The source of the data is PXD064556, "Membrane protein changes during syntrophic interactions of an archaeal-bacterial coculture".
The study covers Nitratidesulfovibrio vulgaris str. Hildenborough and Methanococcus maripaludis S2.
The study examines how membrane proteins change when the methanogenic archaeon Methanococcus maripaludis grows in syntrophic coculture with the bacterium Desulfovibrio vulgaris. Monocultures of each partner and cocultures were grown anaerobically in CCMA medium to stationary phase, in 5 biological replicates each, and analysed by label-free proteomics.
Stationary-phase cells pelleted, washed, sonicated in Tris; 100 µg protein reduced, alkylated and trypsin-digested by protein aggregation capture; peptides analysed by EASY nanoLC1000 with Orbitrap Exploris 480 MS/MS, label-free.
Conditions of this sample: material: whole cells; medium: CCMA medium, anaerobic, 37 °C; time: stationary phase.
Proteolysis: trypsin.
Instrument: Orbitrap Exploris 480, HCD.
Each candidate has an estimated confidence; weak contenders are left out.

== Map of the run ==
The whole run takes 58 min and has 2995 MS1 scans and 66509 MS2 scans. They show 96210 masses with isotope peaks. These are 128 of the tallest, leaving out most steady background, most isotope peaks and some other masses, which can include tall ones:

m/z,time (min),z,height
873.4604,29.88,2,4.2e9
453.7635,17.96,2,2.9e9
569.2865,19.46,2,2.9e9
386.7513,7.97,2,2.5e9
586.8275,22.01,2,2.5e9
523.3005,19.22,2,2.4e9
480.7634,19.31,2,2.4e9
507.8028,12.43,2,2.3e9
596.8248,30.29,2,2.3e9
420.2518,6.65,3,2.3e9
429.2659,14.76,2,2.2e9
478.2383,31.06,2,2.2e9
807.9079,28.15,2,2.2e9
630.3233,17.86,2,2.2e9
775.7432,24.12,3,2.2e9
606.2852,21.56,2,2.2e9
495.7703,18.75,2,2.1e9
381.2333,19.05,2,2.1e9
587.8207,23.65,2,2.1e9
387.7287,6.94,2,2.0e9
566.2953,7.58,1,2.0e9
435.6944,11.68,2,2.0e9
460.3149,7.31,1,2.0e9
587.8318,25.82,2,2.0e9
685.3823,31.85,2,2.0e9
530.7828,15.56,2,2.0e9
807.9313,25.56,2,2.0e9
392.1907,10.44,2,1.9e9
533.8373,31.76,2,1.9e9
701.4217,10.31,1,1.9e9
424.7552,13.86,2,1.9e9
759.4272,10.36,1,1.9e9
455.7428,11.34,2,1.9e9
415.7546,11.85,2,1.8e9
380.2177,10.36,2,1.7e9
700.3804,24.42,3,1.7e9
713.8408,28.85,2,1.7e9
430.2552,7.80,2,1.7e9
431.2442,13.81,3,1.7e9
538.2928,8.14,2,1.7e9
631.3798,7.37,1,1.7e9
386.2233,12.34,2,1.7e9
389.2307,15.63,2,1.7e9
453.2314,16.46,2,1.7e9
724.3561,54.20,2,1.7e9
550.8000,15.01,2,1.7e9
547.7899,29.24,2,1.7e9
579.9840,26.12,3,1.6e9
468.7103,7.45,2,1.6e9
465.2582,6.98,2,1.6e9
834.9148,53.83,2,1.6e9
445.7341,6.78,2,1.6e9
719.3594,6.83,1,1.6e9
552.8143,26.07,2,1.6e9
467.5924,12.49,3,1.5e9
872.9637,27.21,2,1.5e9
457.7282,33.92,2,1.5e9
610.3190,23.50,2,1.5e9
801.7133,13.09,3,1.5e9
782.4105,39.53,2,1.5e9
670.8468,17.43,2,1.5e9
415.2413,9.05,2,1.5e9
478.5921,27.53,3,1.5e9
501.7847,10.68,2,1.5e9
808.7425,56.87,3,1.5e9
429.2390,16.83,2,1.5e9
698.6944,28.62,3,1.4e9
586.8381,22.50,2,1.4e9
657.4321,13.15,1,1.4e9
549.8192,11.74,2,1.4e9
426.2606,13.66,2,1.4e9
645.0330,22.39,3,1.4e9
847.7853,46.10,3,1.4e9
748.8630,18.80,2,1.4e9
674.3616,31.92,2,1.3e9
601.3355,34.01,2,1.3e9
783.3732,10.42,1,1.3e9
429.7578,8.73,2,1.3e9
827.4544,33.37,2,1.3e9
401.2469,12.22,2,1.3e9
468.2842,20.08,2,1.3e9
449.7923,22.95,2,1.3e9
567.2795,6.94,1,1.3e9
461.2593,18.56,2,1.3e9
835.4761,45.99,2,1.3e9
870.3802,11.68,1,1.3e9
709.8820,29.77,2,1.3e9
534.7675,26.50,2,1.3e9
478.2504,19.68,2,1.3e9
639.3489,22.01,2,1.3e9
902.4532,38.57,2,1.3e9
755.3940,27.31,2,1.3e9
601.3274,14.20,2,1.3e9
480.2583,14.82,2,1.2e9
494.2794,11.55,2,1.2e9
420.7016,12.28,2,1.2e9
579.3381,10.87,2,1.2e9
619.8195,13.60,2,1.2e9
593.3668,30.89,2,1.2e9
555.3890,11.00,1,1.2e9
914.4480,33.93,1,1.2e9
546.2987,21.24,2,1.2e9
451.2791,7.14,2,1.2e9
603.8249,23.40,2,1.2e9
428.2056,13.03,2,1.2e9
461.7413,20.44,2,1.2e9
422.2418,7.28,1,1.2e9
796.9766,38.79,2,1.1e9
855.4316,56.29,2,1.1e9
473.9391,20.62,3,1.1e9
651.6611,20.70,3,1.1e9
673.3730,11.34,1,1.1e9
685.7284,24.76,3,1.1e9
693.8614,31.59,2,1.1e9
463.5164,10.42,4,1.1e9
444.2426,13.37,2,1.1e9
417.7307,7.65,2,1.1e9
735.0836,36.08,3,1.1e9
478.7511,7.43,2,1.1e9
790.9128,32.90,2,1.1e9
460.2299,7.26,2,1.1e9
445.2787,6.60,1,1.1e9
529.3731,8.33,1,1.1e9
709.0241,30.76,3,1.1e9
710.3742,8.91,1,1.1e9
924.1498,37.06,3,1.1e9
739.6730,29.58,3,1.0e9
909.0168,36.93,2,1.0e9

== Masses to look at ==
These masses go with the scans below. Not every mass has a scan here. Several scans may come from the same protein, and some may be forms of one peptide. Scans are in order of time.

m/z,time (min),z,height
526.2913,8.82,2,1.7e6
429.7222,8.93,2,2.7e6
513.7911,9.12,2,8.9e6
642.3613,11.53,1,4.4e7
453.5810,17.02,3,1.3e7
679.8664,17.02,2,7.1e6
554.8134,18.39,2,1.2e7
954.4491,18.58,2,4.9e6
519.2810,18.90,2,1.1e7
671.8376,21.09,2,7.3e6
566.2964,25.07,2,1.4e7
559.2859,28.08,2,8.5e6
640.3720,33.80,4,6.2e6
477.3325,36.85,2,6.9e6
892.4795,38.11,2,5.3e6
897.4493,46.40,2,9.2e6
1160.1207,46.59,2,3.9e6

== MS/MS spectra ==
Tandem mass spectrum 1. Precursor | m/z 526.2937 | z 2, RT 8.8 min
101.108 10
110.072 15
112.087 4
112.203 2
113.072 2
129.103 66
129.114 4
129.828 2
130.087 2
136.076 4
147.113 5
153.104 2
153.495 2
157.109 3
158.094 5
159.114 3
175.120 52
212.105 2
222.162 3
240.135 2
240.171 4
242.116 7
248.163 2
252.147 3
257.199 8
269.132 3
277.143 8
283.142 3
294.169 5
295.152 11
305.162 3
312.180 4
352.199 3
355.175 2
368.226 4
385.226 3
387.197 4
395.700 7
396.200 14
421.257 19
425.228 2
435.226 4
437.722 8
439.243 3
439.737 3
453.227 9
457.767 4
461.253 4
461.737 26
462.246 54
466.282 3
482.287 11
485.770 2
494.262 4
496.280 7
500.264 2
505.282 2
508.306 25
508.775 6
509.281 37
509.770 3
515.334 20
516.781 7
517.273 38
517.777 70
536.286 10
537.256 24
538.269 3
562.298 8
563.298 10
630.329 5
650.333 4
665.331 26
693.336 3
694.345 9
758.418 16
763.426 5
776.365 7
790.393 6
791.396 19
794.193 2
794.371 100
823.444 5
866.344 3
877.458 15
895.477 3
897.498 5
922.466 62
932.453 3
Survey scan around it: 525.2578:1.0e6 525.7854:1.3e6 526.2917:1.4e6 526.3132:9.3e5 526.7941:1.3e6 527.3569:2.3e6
Suggested sequence: HRQDLLNR
Chance of being right: 99%
Peaks accounted for: 110.072 = imm. H | 112.087 = imm. R-NH3 | 129.114 = imm. R | 157.109 = y1-H2O | 158.094 = y1-NH3 | 175.120 = y1 | 269.132 = b4++ | 277.143 = b2-NH3 | 294.169 = b2 | 385.226 = y3-NH3 | 439.243 = b7++ | 457.767 = y7++ | 515.334 = y4 | 517.777 = parent-NH3++ | 537.256 = b4 | 650.333 = b5 | 758.418 = y6 | 763.426 = b6 | 877.458 = b7 | 897.498 = y7-NH3
Probably co-isolated: GTTPMTTQGR, 2+, precursor 525.26. Ions: 461.253 = y4 | 562.298 = y5 | 693.336 = y6 | 790.393 = y7

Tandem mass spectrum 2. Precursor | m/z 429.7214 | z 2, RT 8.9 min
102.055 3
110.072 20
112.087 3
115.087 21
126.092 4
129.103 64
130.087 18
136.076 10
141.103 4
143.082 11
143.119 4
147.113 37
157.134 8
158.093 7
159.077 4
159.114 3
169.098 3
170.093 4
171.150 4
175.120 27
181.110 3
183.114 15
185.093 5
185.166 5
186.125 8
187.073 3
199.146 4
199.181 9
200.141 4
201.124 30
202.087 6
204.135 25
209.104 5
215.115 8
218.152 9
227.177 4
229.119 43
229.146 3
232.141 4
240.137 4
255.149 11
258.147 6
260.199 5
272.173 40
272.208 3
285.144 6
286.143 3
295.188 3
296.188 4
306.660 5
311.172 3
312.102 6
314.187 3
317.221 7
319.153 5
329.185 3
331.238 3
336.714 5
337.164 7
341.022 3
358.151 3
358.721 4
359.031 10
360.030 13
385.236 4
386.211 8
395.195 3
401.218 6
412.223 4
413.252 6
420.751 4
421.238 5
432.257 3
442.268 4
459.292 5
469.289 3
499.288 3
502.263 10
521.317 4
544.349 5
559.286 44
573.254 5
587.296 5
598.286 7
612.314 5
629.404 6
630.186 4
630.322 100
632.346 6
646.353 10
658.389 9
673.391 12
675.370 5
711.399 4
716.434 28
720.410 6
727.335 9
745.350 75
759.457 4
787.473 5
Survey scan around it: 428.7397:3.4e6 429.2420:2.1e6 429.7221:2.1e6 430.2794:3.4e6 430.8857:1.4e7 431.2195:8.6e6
Suggested sequence: LDAGTEPR
Chance of being right: 99%
Peaks accounted for: 102.055 = imm. E | 112.087 = imm. R-NH3 | 158.093 = y1-NH3 | 175.120 = y1 | 201.124 = a2 | 229.119 = b2 | 255.149 = y2-NH3 | 272.173 = y2 | 306.660 = y6-H2O++ | 401.218 = y3 | 502.263 = y4 | 559.286 = y5 | 612.314 = y6-H2O | 630.322 = y6 | 727.335 = y7-H2O | 745.350 = y7

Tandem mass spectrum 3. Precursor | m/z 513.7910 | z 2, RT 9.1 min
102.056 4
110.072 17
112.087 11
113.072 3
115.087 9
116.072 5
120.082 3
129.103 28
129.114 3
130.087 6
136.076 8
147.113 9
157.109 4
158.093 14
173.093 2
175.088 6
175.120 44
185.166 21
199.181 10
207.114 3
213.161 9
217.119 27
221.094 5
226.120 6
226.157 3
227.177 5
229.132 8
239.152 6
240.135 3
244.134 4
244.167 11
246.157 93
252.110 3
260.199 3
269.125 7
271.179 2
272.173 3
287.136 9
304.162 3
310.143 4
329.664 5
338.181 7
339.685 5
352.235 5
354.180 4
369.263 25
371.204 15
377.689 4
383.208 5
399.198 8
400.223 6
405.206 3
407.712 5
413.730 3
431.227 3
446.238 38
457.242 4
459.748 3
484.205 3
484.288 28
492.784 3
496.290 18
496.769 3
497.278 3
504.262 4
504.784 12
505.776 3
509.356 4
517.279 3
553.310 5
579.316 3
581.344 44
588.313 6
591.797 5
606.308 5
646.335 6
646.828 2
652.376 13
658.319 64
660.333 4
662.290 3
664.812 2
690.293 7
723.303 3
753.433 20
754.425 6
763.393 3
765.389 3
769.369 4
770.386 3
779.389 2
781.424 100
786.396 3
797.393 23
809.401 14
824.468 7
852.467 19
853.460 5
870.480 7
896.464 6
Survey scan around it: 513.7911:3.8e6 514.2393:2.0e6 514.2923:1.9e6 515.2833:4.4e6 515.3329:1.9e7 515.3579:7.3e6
Suggested sequence: LVRPDAEAR
Chance of being right: 99%
Peaks accounted for: 102.056 = imm. E | 112.087 = imm. R-NH3 | 129.114 = imm. R | 157.109 = y1-H2O | 158.093 = y1-NH3 | 175.120 = y1 | 185.166 = a2 | 213.161 = b2 | 229.132 = y2-NH3 | 246.157 = y2 | 329.664 = y6++ | 352.235 = b3-NH3 | 369.263 = b3 | 399.198 = y7-NH3++ | 407.712 = y7++ | 446.238 = y4 | 484.205 = int(PDAEA) | 504.784 = parent-H2O++ | 581.344 = b5 | 652.376 = b6 | 658.319 = y6 | 753.433 = a7 | 781.424 = b7 | 797.393 = y7-NH3 | 824.468 = a8 | 852.467 = b8 | 896.464 = y8-NH3

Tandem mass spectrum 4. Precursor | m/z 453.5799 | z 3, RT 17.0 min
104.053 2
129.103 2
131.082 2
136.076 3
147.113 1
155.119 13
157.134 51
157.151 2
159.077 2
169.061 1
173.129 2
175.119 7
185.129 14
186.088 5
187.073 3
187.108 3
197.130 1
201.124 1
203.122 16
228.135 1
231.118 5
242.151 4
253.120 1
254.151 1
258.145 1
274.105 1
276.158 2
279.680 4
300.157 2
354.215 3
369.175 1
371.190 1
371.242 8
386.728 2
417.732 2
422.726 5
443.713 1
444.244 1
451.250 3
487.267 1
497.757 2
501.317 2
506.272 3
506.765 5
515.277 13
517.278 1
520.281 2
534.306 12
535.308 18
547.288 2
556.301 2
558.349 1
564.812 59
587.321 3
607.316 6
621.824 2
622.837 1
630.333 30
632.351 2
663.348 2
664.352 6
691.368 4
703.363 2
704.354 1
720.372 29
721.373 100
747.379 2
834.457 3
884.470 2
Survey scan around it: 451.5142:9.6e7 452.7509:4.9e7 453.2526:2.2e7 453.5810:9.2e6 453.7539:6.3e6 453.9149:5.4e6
Suggested sequence: VMVQEVDRLNR
Chance of being right: 99%
Peaks accounted for: 104.053 = imm. M | 175.119 = y1 | 203.122 = a2 | 231.118 = b2 | 279.680 = y4++ | 386.728 = y6++ | 451.250 = y7++ | 506.272 = y8-H2O++ | 506.765 = y8-NH3++ | 515.277 = y8++ | 556.301 = y9-NH3++ | 558.349 = y4 | 564.812 = y9++ | 621.824 = y10-NH3++ | 630.333 = y10++ | 884.470 = y7-NH3
Probably co-isolated: ALGEYPVR, 2+, precursor 452.75. Ions: 185.129 = b2 | 242.151 = b3 | 371.242 = y3 | 534.306 = y4 | 663.348 = y5 | 720.372 = y6

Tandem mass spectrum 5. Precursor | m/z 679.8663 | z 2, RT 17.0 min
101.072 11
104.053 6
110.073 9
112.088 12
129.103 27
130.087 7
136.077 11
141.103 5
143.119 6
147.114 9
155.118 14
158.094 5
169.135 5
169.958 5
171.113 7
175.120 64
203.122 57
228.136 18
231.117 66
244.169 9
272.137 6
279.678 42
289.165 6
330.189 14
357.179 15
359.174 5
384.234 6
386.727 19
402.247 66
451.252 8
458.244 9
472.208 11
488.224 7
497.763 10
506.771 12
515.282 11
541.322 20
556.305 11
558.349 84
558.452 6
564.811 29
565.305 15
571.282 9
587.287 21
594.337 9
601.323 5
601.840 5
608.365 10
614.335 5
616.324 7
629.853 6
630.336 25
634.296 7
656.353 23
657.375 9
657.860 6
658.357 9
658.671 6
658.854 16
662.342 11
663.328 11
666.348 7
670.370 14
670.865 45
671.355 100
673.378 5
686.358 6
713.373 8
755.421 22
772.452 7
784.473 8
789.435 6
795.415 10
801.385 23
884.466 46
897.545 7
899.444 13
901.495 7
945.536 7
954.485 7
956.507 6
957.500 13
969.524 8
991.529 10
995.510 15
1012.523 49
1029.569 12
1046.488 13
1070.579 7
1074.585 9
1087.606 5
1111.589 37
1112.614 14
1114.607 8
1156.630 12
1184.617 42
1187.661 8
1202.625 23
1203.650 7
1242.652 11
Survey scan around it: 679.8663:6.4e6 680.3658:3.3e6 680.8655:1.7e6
The same neutral mass as scan 4, at another charge and at about the same time. The peaks in common include that scan's b2, y1, y4, y6++, y7++, y8++, y9++ and y10++.
Suggested sequence: VMVQEVDRLNR
Chance of being right: 99%
Peaks accounted for: 101.072 = imm. Q | 104.053 = imm. M | 112.088 = imm. R-NH3 | 158.094 = y1-NH3 | 175.120 = y1 | 203.122 = a2 | 228.136 = int(VQ) | 231.117 = b2 | 272.137 = y2-NH3 | 289.165 = y2 | 330.189 = b3 | 357.179 = int(VQE) | 359.174 = int(MVQ) | 386.727 = y6++ | 402.247 = y3 | 451.252 = y7++ | 458.244 = b4 | 472.208 = int(QEVD) | 488.224 = int(MVQE) | 506.771 = y8-NH3++ | 515.282 = y8++ | 541.322 = y4-NH3 | 556.305 = y9-NH3++ | 558.349 = y4 | 564.811 = y9++ | 587.287 = b5 | 630.336 = y10++ | 656.353 = y5-NH3 | 670.865 = parent-H2O++ | 671.355 = parent-NH3++ | 673.378 = y5 | 686.358 = b6 | 755.421 = y6-NH3 | 772.452 = y6 | 801.385 = b7 | 884.466 = y7-NH3 | 901.495 = y7 | 957.500 = b8 | 1012.523 = y8-NH3 | 1029.569 = y8 | 1070.579 = b9 | 1111.589 = y9-NH3 | 1184.617 = b10 | 1242.652 = y10-NH3

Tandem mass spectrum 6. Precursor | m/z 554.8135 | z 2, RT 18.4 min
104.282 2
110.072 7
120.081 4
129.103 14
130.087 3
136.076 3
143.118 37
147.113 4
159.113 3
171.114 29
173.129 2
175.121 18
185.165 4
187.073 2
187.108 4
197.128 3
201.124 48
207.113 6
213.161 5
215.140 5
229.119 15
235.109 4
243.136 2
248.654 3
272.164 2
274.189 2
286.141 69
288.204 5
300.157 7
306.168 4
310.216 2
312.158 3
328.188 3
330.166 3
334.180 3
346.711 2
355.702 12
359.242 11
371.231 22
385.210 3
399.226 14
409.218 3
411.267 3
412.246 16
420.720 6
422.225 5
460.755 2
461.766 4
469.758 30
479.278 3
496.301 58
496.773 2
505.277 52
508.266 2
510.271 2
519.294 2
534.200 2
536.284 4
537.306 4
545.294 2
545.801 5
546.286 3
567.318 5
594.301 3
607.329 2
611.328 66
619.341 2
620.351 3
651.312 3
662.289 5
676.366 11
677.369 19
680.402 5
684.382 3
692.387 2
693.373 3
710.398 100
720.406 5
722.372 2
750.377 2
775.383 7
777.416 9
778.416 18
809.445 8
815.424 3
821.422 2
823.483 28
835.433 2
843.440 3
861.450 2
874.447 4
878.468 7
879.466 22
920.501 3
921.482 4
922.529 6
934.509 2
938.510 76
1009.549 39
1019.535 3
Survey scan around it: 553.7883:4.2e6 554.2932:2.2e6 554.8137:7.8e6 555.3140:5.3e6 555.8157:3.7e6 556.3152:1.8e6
Suggested sequence: VADIVDHALR
Chance of being right: 99%
Peaks accounted for: 110.072 = imm. H | 143.118 = a2 | 171.114 = b2 | 175.121 = y1 | 185.165 = int(IV-CO) | 187.073 = int(AD) | 213.161 = int(IV) | 286.141 = b3 | 288.204 = y2 | 300.157 = int(ADI) | 306.168 = y5++ | 328.188 = int(DIV) | 355.702 = y6++ | 359.242 = y3 | 371.231 = a4 | 399.226 = b4 | 412.246 = y7++ | 460.755 = y8-H2O++ | 469.758 = y8++ | 479.278 = y4-NH3 | 496.301 = y4 | 505.277 = y9++ | 545.801 = parent-H2O++ | 594.301 = y5-NH3 | 611.328 = y5 | 692.387 = y6-H2O | 693.373 = y6-NH3 | 710.398 = y6 | 750.377 = b7 | 821.422 = b8 | 823.483 = y7 | 920.501 = y8-H2O | 921.482 = y8-NH3 | 934.509 = b9 | 938.510 = y8 | 1009.549 = y9
Probably co-isolated: DLTTGTETLR, 2+, precursor 553.79. Ions: 229.119 = b2 | 330.166 = b3 | 619.341 = y5 | 676.366 = y6 | 777.416 = y7 | 878.468 = y8

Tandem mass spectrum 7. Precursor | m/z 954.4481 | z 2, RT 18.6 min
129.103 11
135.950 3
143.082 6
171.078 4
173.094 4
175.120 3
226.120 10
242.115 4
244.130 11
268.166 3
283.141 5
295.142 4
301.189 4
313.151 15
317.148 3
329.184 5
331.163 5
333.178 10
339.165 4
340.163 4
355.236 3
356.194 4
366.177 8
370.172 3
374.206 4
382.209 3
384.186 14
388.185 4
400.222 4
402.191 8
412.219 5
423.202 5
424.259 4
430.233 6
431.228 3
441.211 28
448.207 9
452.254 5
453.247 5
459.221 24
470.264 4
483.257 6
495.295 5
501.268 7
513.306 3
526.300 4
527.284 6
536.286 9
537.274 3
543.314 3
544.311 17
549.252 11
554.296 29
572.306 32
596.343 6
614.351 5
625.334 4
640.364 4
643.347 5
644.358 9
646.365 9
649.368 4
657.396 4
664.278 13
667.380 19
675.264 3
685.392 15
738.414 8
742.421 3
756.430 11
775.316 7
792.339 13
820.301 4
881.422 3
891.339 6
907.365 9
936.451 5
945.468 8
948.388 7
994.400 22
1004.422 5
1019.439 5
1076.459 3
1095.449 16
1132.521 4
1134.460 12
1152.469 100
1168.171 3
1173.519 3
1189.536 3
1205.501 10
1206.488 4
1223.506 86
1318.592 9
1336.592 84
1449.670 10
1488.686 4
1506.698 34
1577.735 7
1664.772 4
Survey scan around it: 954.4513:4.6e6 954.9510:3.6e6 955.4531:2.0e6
Suggested sequence: AATSAGILAGTSDQDTDKGE
Chance of being right: 99%
Peaks accounted for: 143.082 = b2 | 173.094 = int(AT) | 226.120 = b3-H2O | 244.130 = b3 | 313.151 = b4-H2O | 317.148 = int(TSAG) | 329.184 = int(SAGI) | 331.163 = b4 | 333.178 = y3 | 355.236 = int(AGIL) | 384.186 = b5-H2O | 431.228 = a6 | 441.211 = b6-H2O | 448.207 = y4 | 459.221 = b6 | 544.311 = a7 | 549.252 = y5 | 554.296 = b7-H2O | 572.306 = b7 | 657.396 = a8 | 664.278 = y6 | 667.380 = b8-H2O | 685.392 = b8 | 738.414 = b9-H2O | 756.430 = b9 | 775.316 = y7-NH3 | 792.339 = y7 | 907.365 = y8 | 994.400 = y9 | 1095.449 = y10 | 1134.460 = y11-H2O | 1152.469 = y11 | 1205.501 = y12-H2O | 1206.488 = y12-NH3 | 1223.506 = y12 | 1318.592 = y13-H2O | 1336.592 = y13 | 1449.670 = y14 | 1488.686 = y15-H2O | 1506.698 = y15 | 1577.735 = y16 | 1664.772 = y17

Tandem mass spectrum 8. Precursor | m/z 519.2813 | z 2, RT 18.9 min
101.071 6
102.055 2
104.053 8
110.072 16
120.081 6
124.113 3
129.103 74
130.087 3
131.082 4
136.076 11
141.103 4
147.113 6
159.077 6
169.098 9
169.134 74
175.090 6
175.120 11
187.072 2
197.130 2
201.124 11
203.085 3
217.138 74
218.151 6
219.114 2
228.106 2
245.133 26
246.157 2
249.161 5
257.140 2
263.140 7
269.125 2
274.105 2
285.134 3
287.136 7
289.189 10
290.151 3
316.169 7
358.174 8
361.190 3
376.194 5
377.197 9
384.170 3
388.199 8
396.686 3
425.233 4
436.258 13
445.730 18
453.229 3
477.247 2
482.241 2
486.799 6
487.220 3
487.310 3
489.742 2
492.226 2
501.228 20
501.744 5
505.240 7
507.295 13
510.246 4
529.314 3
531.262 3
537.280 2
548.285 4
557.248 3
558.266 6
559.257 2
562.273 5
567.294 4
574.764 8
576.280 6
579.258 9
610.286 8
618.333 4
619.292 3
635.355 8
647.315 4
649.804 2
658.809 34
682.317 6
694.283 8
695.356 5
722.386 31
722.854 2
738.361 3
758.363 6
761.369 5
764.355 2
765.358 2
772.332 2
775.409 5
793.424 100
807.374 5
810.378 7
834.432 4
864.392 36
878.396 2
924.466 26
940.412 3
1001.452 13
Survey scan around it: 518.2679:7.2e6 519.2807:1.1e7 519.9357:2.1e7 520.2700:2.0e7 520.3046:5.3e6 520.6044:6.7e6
Suggested sequence: LMASQAFAAK
Chance of being right: 99%
Peaks accounted for: 101.071 = imm. Q | 104.053 = imm. M | 120.081 = imm. F | 129.103 = y1-H2O | 130.087 = y1-NH3 | 147.113 = y1 | 201.124 = y2-NH3 | 217.138 = a2 | 218.151 = y2 | 245.133 = b2 | 269.125 = int(ASQ-H2O) | 287.136 = int(ASQ) | 289.189 = y3 | 290.151 = int(AFA) | 316.169 = b3 | 358.174 = int(ASQA) | 361.190 = int(AFAA) | 436.258 = y4 | 507.295 = y5 | 531.262 = b5 | 618.333 = y6-NH3 | 635.355 = y6 | 722.386 = y7 | 775.409 = y8-H2O | 793.424 = y8 | 924.466 = y9
Probably co-isolated: IKPAFHGLDSDMAR, 3+, precursor 519.94. Ions: 175.120 = y1 | 246.157 = y2 | 377.197 = y3 | 492.226 = y4 | 579.258 = y5 | 694.283 = y6 | 807.374 = y7 | 864.392 = y8 | 1001.452 = y9

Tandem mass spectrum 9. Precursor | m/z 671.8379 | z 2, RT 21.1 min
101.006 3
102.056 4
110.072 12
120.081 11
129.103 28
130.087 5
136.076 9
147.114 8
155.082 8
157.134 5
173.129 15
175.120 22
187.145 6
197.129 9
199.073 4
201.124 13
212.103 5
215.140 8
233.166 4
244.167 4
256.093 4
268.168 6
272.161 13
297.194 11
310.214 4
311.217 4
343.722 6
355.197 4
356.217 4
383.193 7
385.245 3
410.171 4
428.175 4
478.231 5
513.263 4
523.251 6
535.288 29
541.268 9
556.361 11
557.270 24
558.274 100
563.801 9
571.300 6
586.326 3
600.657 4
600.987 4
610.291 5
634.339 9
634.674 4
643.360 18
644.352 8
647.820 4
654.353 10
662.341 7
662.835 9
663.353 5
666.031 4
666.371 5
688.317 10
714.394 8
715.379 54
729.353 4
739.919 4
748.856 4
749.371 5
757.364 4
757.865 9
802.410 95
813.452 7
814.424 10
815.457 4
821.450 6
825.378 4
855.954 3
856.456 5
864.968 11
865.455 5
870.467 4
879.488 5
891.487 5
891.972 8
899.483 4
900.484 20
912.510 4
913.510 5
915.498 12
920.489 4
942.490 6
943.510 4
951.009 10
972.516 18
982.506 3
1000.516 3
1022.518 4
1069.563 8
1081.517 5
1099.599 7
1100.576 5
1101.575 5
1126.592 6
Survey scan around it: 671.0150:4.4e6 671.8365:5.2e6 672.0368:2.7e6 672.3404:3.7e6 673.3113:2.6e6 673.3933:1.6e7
Suggested sequence: DTGPGISPENLSR
Chance of being right: 99%
Peaks accounted for: 102.056 = imm. E | 175.120 = y1 | 199.073 = b2-H2O | 212.103 = int(GPG) | 256.093 = b3-H2O | 268.168 = int(PGI) | 355.197 = int(PGIS) | 410.171 = b5-H2O | 428.175 = b5 | 523.251 = b6-H2O | 535.288 = y10++ | 541.268 = b6 | 563.801 = y11++ | 610.291 = b7-H2O | 662.835 = parent-H2O++ | 715.379 = y6 | 802.410 = y7 | 915.498 = y8 | 972.516 = y9 | 1069.563 = y10 | 1081.517 = b11 | 1126.592 = y11

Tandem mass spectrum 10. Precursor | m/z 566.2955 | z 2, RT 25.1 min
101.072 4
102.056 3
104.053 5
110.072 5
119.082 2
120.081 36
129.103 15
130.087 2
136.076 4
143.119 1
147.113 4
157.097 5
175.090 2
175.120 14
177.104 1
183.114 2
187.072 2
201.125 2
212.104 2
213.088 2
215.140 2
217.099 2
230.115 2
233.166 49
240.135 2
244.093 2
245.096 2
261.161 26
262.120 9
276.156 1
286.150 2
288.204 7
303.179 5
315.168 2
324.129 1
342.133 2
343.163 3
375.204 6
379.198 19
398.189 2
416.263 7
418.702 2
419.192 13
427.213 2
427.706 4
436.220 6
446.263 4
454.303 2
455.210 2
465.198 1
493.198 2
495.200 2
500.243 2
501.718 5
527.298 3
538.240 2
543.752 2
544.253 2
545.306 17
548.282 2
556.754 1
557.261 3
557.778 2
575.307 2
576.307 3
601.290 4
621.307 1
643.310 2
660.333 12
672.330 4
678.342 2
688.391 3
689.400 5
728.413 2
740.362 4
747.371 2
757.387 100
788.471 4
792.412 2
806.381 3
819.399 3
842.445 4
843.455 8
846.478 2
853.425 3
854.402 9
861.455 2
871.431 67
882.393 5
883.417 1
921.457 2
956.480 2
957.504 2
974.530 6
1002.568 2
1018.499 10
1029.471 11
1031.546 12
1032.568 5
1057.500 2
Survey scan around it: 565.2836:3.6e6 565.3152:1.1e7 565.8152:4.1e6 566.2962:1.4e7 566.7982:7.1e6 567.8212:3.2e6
Suggested sequence: LFNPDELQR
Chance of being right: 99%
Peaks accounted for: 101.072 = imm. Q | 102.056 = imm. E | 120.081 = imm. F | 175.120 = y1 | 212.104 = int(NP) | 213.088 = int(PD) | 233.166 = a2 | 261.161 = b2 | 262.120 = int(FN) | 286.150 = y2-NH3 | 303.179 = y2 | 342.133 = int(PDE) | 375.204 = b3 | 379.198 = y6++ | 416.263 = y3 | 427.213 = y7-H2O++ | 427.706 = y7-NH3++ | 436.220 = y7++ | 527.298 = y4-H2O | 545.306 = y4 | 557.778 = parent-NH3++ | 643.310 = y5-NH3 | 660.333 = y5 | 740.362 = y6-NH3 | 757.387 = y6 | 853.425 = y7-H2O | 854.402 = y7-NH3 | 871.431 = y7 | 1018.499 = y8

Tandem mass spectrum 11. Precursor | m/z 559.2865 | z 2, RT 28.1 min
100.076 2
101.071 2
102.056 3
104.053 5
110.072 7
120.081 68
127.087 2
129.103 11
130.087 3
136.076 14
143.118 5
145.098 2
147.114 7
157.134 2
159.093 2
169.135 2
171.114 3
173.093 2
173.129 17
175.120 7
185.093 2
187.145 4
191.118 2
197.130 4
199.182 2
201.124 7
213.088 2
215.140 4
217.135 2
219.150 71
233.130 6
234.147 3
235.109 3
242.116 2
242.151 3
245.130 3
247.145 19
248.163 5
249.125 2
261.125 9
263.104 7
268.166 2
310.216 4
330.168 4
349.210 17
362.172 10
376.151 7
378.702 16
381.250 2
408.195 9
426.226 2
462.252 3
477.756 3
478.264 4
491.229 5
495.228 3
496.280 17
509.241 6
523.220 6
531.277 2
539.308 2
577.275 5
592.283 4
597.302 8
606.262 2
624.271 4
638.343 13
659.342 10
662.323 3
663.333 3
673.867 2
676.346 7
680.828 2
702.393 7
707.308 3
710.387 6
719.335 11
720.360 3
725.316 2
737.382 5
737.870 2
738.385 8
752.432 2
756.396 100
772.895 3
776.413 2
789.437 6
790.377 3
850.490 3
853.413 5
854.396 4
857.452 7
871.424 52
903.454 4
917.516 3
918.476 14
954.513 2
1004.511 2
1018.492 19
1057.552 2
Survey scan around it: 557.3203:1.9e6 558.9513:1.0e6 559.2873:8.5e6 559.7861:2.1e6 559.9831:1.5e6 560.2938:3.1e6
Suggested sequence: VFDPYFTTK
Chance of being right: 99%
Peaks accounted for: 120.081 = imm. F | 129.103 = y1-H2O | 130.087 = y1-NH3 | 136.076 = imm. Y | 147.114 = y1 | 185.093 = int(DP-CO) | 213.088 = int(DP) | 219.150 = a2 | 233.130 = int(PY-CO) | 235.109 = int(FD-CO) | 247.145 = b2 | 248.163 = y2 | 249.125 = int(FT) | 261.125 = int(PY) | 263.104 = int(FD) | 349.210 = y3 | 362.172 = b3 | 376.151 = int(DPY) | 378.702 = y6++ | 408.195 = int(PYF) | 478.264 = y4-H2O | 496.280 = y4 | 509.241 = int(PYFT) | 523.220 = int(FDPY) | 659.342 = y5 | 738.385 = y6-H2O | 756.396 = y6 | 853.413 = y7-H2O | 854.396 = y7-NH3 | 871.424 = y7 | 1018.492 = y8

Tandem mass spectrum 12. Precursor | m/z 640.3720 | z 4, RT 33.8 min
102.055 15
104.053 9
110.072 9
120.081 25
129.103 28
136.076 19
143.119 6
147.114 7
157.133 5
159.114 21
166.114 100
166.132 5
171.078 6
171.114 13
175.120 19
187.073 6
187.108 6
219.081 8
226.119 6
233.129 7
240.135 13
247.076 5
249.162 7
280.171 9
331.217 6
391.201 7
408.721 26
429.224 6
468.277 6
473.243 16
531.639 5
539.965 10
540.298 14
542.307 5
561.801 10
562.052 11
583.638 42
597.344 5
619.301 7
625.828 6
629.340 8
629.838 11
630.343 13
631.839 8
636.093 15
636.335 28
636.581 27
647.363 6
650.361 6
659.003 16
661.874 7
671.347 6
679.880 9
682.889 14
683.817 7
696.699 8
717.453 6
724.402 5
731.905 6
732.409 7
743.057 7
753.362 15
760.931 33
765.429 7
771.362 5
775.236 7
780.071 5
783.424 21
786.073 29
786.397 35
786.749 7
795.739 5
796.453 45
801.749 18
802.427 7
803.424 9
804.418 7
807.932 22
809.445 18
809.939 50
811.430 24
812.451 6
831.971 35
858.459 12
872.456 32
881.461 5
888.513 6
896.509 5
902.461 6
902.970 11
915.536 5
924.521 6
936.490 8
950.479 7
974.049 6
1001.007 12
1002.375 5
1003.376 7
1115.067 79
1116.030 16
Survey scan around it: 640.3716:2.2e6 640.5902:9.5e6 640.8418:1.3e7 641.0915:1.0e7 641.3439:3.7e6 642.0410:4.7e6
Suggested sequence: EKLAAVGNLAAGVAHEIRNPLSSIK
Chance of being right: 90%
Peaks accounted for: 102.055 = a1 | 110.072 = imm. H | 129.103 = y1-H2O | 147.114 = y1 | 240.135 = b2-H2O | 647.363 = y11++ | 682.889 = y12++ | 732.409 = y13++ | 760.931 = y14++ | 765.429 = b8-H2O | 783.424 = b8 | 796.453 = y15++ | 831.971 = y16++ | 888.513 = y17++ | 896.509 = b9 | 974.049 = y19++

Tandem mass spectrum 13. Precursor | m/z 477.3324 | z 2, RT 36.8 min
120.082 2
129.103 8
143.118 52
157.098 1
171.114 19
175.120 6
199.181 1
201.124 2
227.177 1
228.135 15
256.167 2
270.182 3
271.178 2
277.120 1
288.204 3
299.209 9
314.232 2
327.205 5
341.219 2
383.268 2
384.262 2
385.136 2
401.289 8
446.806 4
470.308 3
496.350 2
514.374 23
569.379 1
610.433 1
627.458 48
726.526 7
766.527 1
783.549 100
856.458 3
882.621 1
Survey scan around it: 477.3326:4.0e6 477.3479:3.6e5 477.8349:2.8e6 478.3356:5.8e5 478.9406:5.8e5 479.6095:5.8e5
Suggested sequence: AVGVILLLR
Chance of being right: 99%
Peaks accounted for: 129.103 = int(VG-CO) | 143.118 = a2 | 157.098 = int(VG) | 171.114 = b2 | 175.120 = y1 | 199.181 = int(IL-CO) | 227.177 = int(IL) | 228.135 = b3 | 256.167 = int(VGV) | 270.182 = int(GVI) | 271.178 = y2-NH3 | 288.204 = y2 | 299.209 = a4 | 314.232 = y5++ | 327.205 = b4 | 383.268 = int(GVIL) | 384.262 = y3-NH3 | 401.289 = y3 | 514.374 = y4 | 610.433 = y5-NH3 | 627.458 = y5 | 726.526 = y6 | 766.527 = y7-NH3 | 783.549 = y7 | 882.621 = y8

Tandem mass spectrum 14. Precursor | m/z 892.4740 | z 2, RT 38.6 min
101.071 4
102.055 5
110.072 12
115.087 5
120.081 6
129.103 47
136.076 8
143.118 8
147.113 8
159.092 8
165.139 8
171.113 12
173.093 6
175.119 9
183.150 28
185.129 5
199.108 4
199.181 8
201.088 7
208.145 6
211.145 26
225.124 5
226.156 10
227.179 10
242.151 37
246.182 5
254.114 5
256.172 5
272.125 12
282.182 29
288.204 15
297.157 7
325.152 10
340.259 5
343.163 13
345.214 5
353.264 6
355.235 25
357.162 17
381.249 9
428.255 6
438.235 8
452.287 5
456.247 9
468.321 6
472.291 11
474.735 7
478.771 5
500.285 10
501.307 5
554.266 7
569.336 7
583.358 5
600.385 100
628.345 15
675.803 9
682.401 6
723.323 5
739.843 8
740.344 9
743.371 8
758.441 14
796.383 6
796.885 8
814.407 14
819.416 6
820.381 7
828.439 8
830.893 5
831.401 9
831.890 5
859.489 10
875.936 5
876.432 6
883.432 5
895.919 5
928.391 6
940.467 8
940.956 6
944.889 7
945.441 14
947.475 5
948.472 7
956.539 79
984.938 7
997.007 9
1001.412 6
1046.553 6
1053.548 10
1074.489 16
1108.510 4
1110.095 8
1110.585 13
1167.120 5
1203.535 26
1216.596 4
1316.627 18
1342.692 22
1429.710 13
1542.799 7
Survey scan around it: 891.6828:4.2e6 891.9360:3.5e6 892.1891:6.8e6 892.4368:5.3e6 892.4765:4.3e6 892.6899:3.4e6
Suggested sequence: LQILLEEMADQPDIR
Chance of being right: 99%
Peaks accounted for: 101.071 = imm. Q | 102.055 = imm. E | 175.119 = y1 | 225.124 = b2-NH3 | 242.151 = b2 | 288.204 = y2 | 340.259 = int(ILL) | 355.235 = b3 | 468.321 = b4 | 500.285 = y4 | 628.345 = y5 | 743.371 = y6 | 814.407 = y7 | 945.441 = y8 | 1074.489 = y9 | 1203.535 = y10 | 1316.627 = y11 | 1429.710 = y12 | 1542.799 = y13

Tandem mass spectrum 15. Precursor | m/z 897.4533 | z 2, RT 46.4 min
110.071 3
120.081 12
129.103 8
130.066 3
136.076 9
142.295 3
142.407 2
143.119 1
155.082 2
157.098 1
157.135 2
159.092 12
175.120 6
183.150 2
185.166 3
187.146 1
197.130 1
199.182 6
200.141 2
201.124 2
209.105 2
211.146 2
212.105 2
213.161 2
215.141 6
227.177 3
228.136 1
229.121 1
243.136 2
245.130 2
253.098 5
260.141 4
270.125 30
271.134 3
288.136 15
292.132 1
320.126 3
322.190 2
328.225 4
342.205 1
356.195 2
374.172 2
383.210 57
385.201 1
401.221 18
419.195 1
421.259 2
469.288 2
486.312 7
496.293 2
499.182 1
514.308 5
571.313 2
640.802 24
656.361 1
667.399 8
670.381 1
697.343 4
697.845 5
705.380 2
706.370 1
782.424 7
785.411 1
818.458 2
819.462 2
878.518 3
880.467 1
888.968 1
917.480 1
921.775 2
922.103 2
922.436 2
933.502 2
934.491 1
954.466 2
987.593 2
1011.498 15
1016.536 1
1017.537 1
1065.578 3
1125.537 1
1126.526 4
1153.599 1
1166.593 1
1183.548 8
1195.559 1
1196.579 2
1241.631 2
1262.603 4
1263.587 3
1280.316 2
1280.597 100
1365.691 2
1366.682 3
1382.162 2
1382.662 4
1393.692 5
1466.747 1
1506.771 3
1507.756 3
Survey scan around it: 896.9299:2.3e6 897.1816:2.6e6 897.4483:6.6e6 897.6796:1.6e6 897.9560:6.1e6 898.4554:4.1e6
Suggested sequence: WTLLPGDGGDDFVVFR
Chance of being right: 99%
Peaks accounted for: 120.081 = imm. F | 155.082 = int(PG) | 159.092 = imm. W | 175.120 = y1 | 183.150 = int(LP-CO) | 187.146 = int(TL-CO) | 197.130 = int(TL-H2O) | 199.182 = int(LL-CO) | 211.146 = int(LP) | 215.141 = int(TL) | 227.177 = int(LL) | 260.141 = a2 | 270.125 = b2-H2O | 288.136 = b2 | 322.190 = y2 | 328.225 = int(TLL) | 383.210 = b3-H2O | 401.221 = b3 | 421.259 = y3 | 486.312 = a4 | 496.293 = b4-H2O | 499.182 = int(PGDGGD) | 514.308 = b4 | 640.802 = y12++ | 667.399 = y5 | 697.343 = y13++ | 697.845 = y13++ isotope | 782.424 = y6 | 954.466 = y8 | 1011.498 = y9 | 1126.526 = y10 | 1183.548 = y11 | 1262.603 = y12-H2O | 1263.587 = y12-NH3 | 1280.597 = y12 | 1393.692 = y13 | 1506.771 = y14
Probably co-isolated: VGFDAGYLPFEMTDKNGNYVGFDIDIAKEMAR, 4+, precursor 896.69. Ions: 157.098 = b2 | 419.195 = b4 | 705.380 = y6 | 818.458 = y7 | 1196.579 = b11 | 1365.691 = y12

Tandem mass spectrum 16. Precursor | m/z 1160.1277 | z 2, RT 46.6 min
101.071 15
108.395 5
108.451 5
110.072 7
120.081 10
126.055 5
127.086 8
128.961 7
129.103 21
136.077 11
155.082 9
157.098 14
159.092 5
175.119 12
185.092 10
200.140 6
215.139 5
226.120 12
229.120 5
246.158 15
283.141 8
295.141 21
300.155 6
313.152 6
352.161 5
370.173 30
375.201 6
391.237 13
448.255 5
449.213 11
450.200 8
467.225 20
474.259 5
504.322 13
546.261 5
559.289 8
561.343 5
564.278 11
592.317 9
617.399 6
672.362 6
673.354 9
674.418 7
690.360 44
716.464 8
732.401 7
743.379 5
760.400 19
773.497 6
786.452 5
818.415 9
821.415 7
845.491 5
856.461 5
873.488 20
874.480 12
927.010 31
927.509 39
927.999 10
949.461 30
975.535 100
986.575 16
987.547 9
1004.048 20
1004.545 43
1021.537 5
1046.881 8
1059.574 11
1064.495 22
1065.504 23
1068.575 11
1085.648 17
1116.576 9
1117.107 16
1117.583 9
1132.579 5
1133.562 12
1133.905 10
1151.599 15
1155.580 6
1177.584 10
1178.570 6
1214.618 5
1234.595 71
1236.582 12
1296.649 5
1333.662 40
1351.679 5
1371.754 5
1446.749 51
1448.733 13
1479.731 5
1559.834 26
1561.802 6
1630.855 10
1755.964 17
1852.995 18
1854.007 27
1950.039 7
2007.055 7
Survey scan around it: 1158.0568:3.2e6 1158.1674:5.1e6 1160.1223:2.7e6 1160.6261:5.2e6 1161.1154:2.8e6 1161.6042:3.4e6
Suggested sequence: SPQGPPPVILVGLDMQPFAEAR
Chance of being right: 90%
Peaks accounted for: 101.071 = imm. Q | 120.081 = imm. F | 127.086 = int(GP-CO) | 155.082 = int(GP) | 157.098 = a2 | 175.119 = y1 | 185.092 = b2 | 226.120 = int(PQ) | 229.120 = int(LD) | 246.158 = y2 | 283.141 = int(PQG) | 295.141 = b3-H2O | 313.152 = b3 | 352.161 = b4-H2O | 370.173 = b4 | 375.201 = y3 | 391.237 = int(PPPV) | 449.213 = b5-H2O | 450.200 = b5-NH3 | 467.225 = b5 | 504.322 = int(PPPVI) | 546.261 = b6-H2O | 564.278 = b6 | 690.360 = y6 | 743.379 = b8-NH3 | 760.400 = b8 | 818.415 = y7 | 845.491 = a9 | 856.461 = b9-NH3 | 873.488 = b9 | 927.010 = y17++ | 927.509 = y17++ isotope | 949.461 = y8 | 975.535 = y18++ | 986.575 = b10 | 1004.048 = y19++ | 1004.545 = y19++ isotope | 1059.574 = y20-NH3++ | 1064.495 = y9 | 1065.504 = y9 isotope | 1085.648 = b11 | 1151.599 = parent-NH3++ | 1177.584 = y10 | 1234.595 = y11 | 1333.662 = y12 | 1446.749 = y13 | 1559.834 = y14 | 1755.964 = y16 | 1852.995 = y17 | 1854.007 = y17 isotope | 1950.039 = y18 | 2007.055 = y19

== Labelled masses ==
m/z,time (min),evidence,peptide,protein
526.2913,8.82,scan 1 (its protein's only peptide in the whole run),HRQDLLNR,Response regulator (Q72DJ6) (rests on one peptide)
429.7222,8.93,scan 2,LDAGTEPR,zraS
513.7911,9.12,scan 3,LVRPDAEAR,zraS
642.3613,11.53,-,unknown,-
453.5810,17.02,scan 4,VMVQEVDRLNR,zraS
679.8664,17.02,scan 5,VMVQEVDRLNR,zraS
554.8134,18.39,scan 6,VADIVDHALR,zraS
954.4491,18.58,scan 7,AATSAGILAGTSDQDTDKGE,zraS
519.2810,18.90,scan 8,LMASQAFAAK,zraS
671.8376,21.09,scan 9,DTGPGISPENLSR,zraS
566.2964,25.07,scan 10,LFNPDELQR,zraS
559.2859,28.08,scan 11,VFDPYFTTK,zraS
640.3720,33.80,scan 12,EKLAAVGNLAAGVAHEIRNPLSSIK,zraS
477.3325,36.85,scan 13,AVGVILLLR,zraS
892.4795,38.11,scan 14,LQILLEEMADQPDIR,zraS
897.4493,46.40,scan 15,WTLLPGDGGDDFVVFR,zraS
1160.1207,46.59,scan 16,SPQGPPPVILVGLDMQPFAEAR,zraS

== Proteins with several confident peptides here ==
- Scans 2, 3, 4, 5, 6, 7, 8, 9, 10, 11, 12, 13, 14, 15 and 16: 14 peptides of histidine kinase (zraS, Q725P2, Nitratidesulfovibrio vulgaris). These scans cover residues 77-91, 115-147, 238-259, 297-306, 398-406, 422-446, 468-478, 499-517, 578-599 and 660-679 of its 679 residues.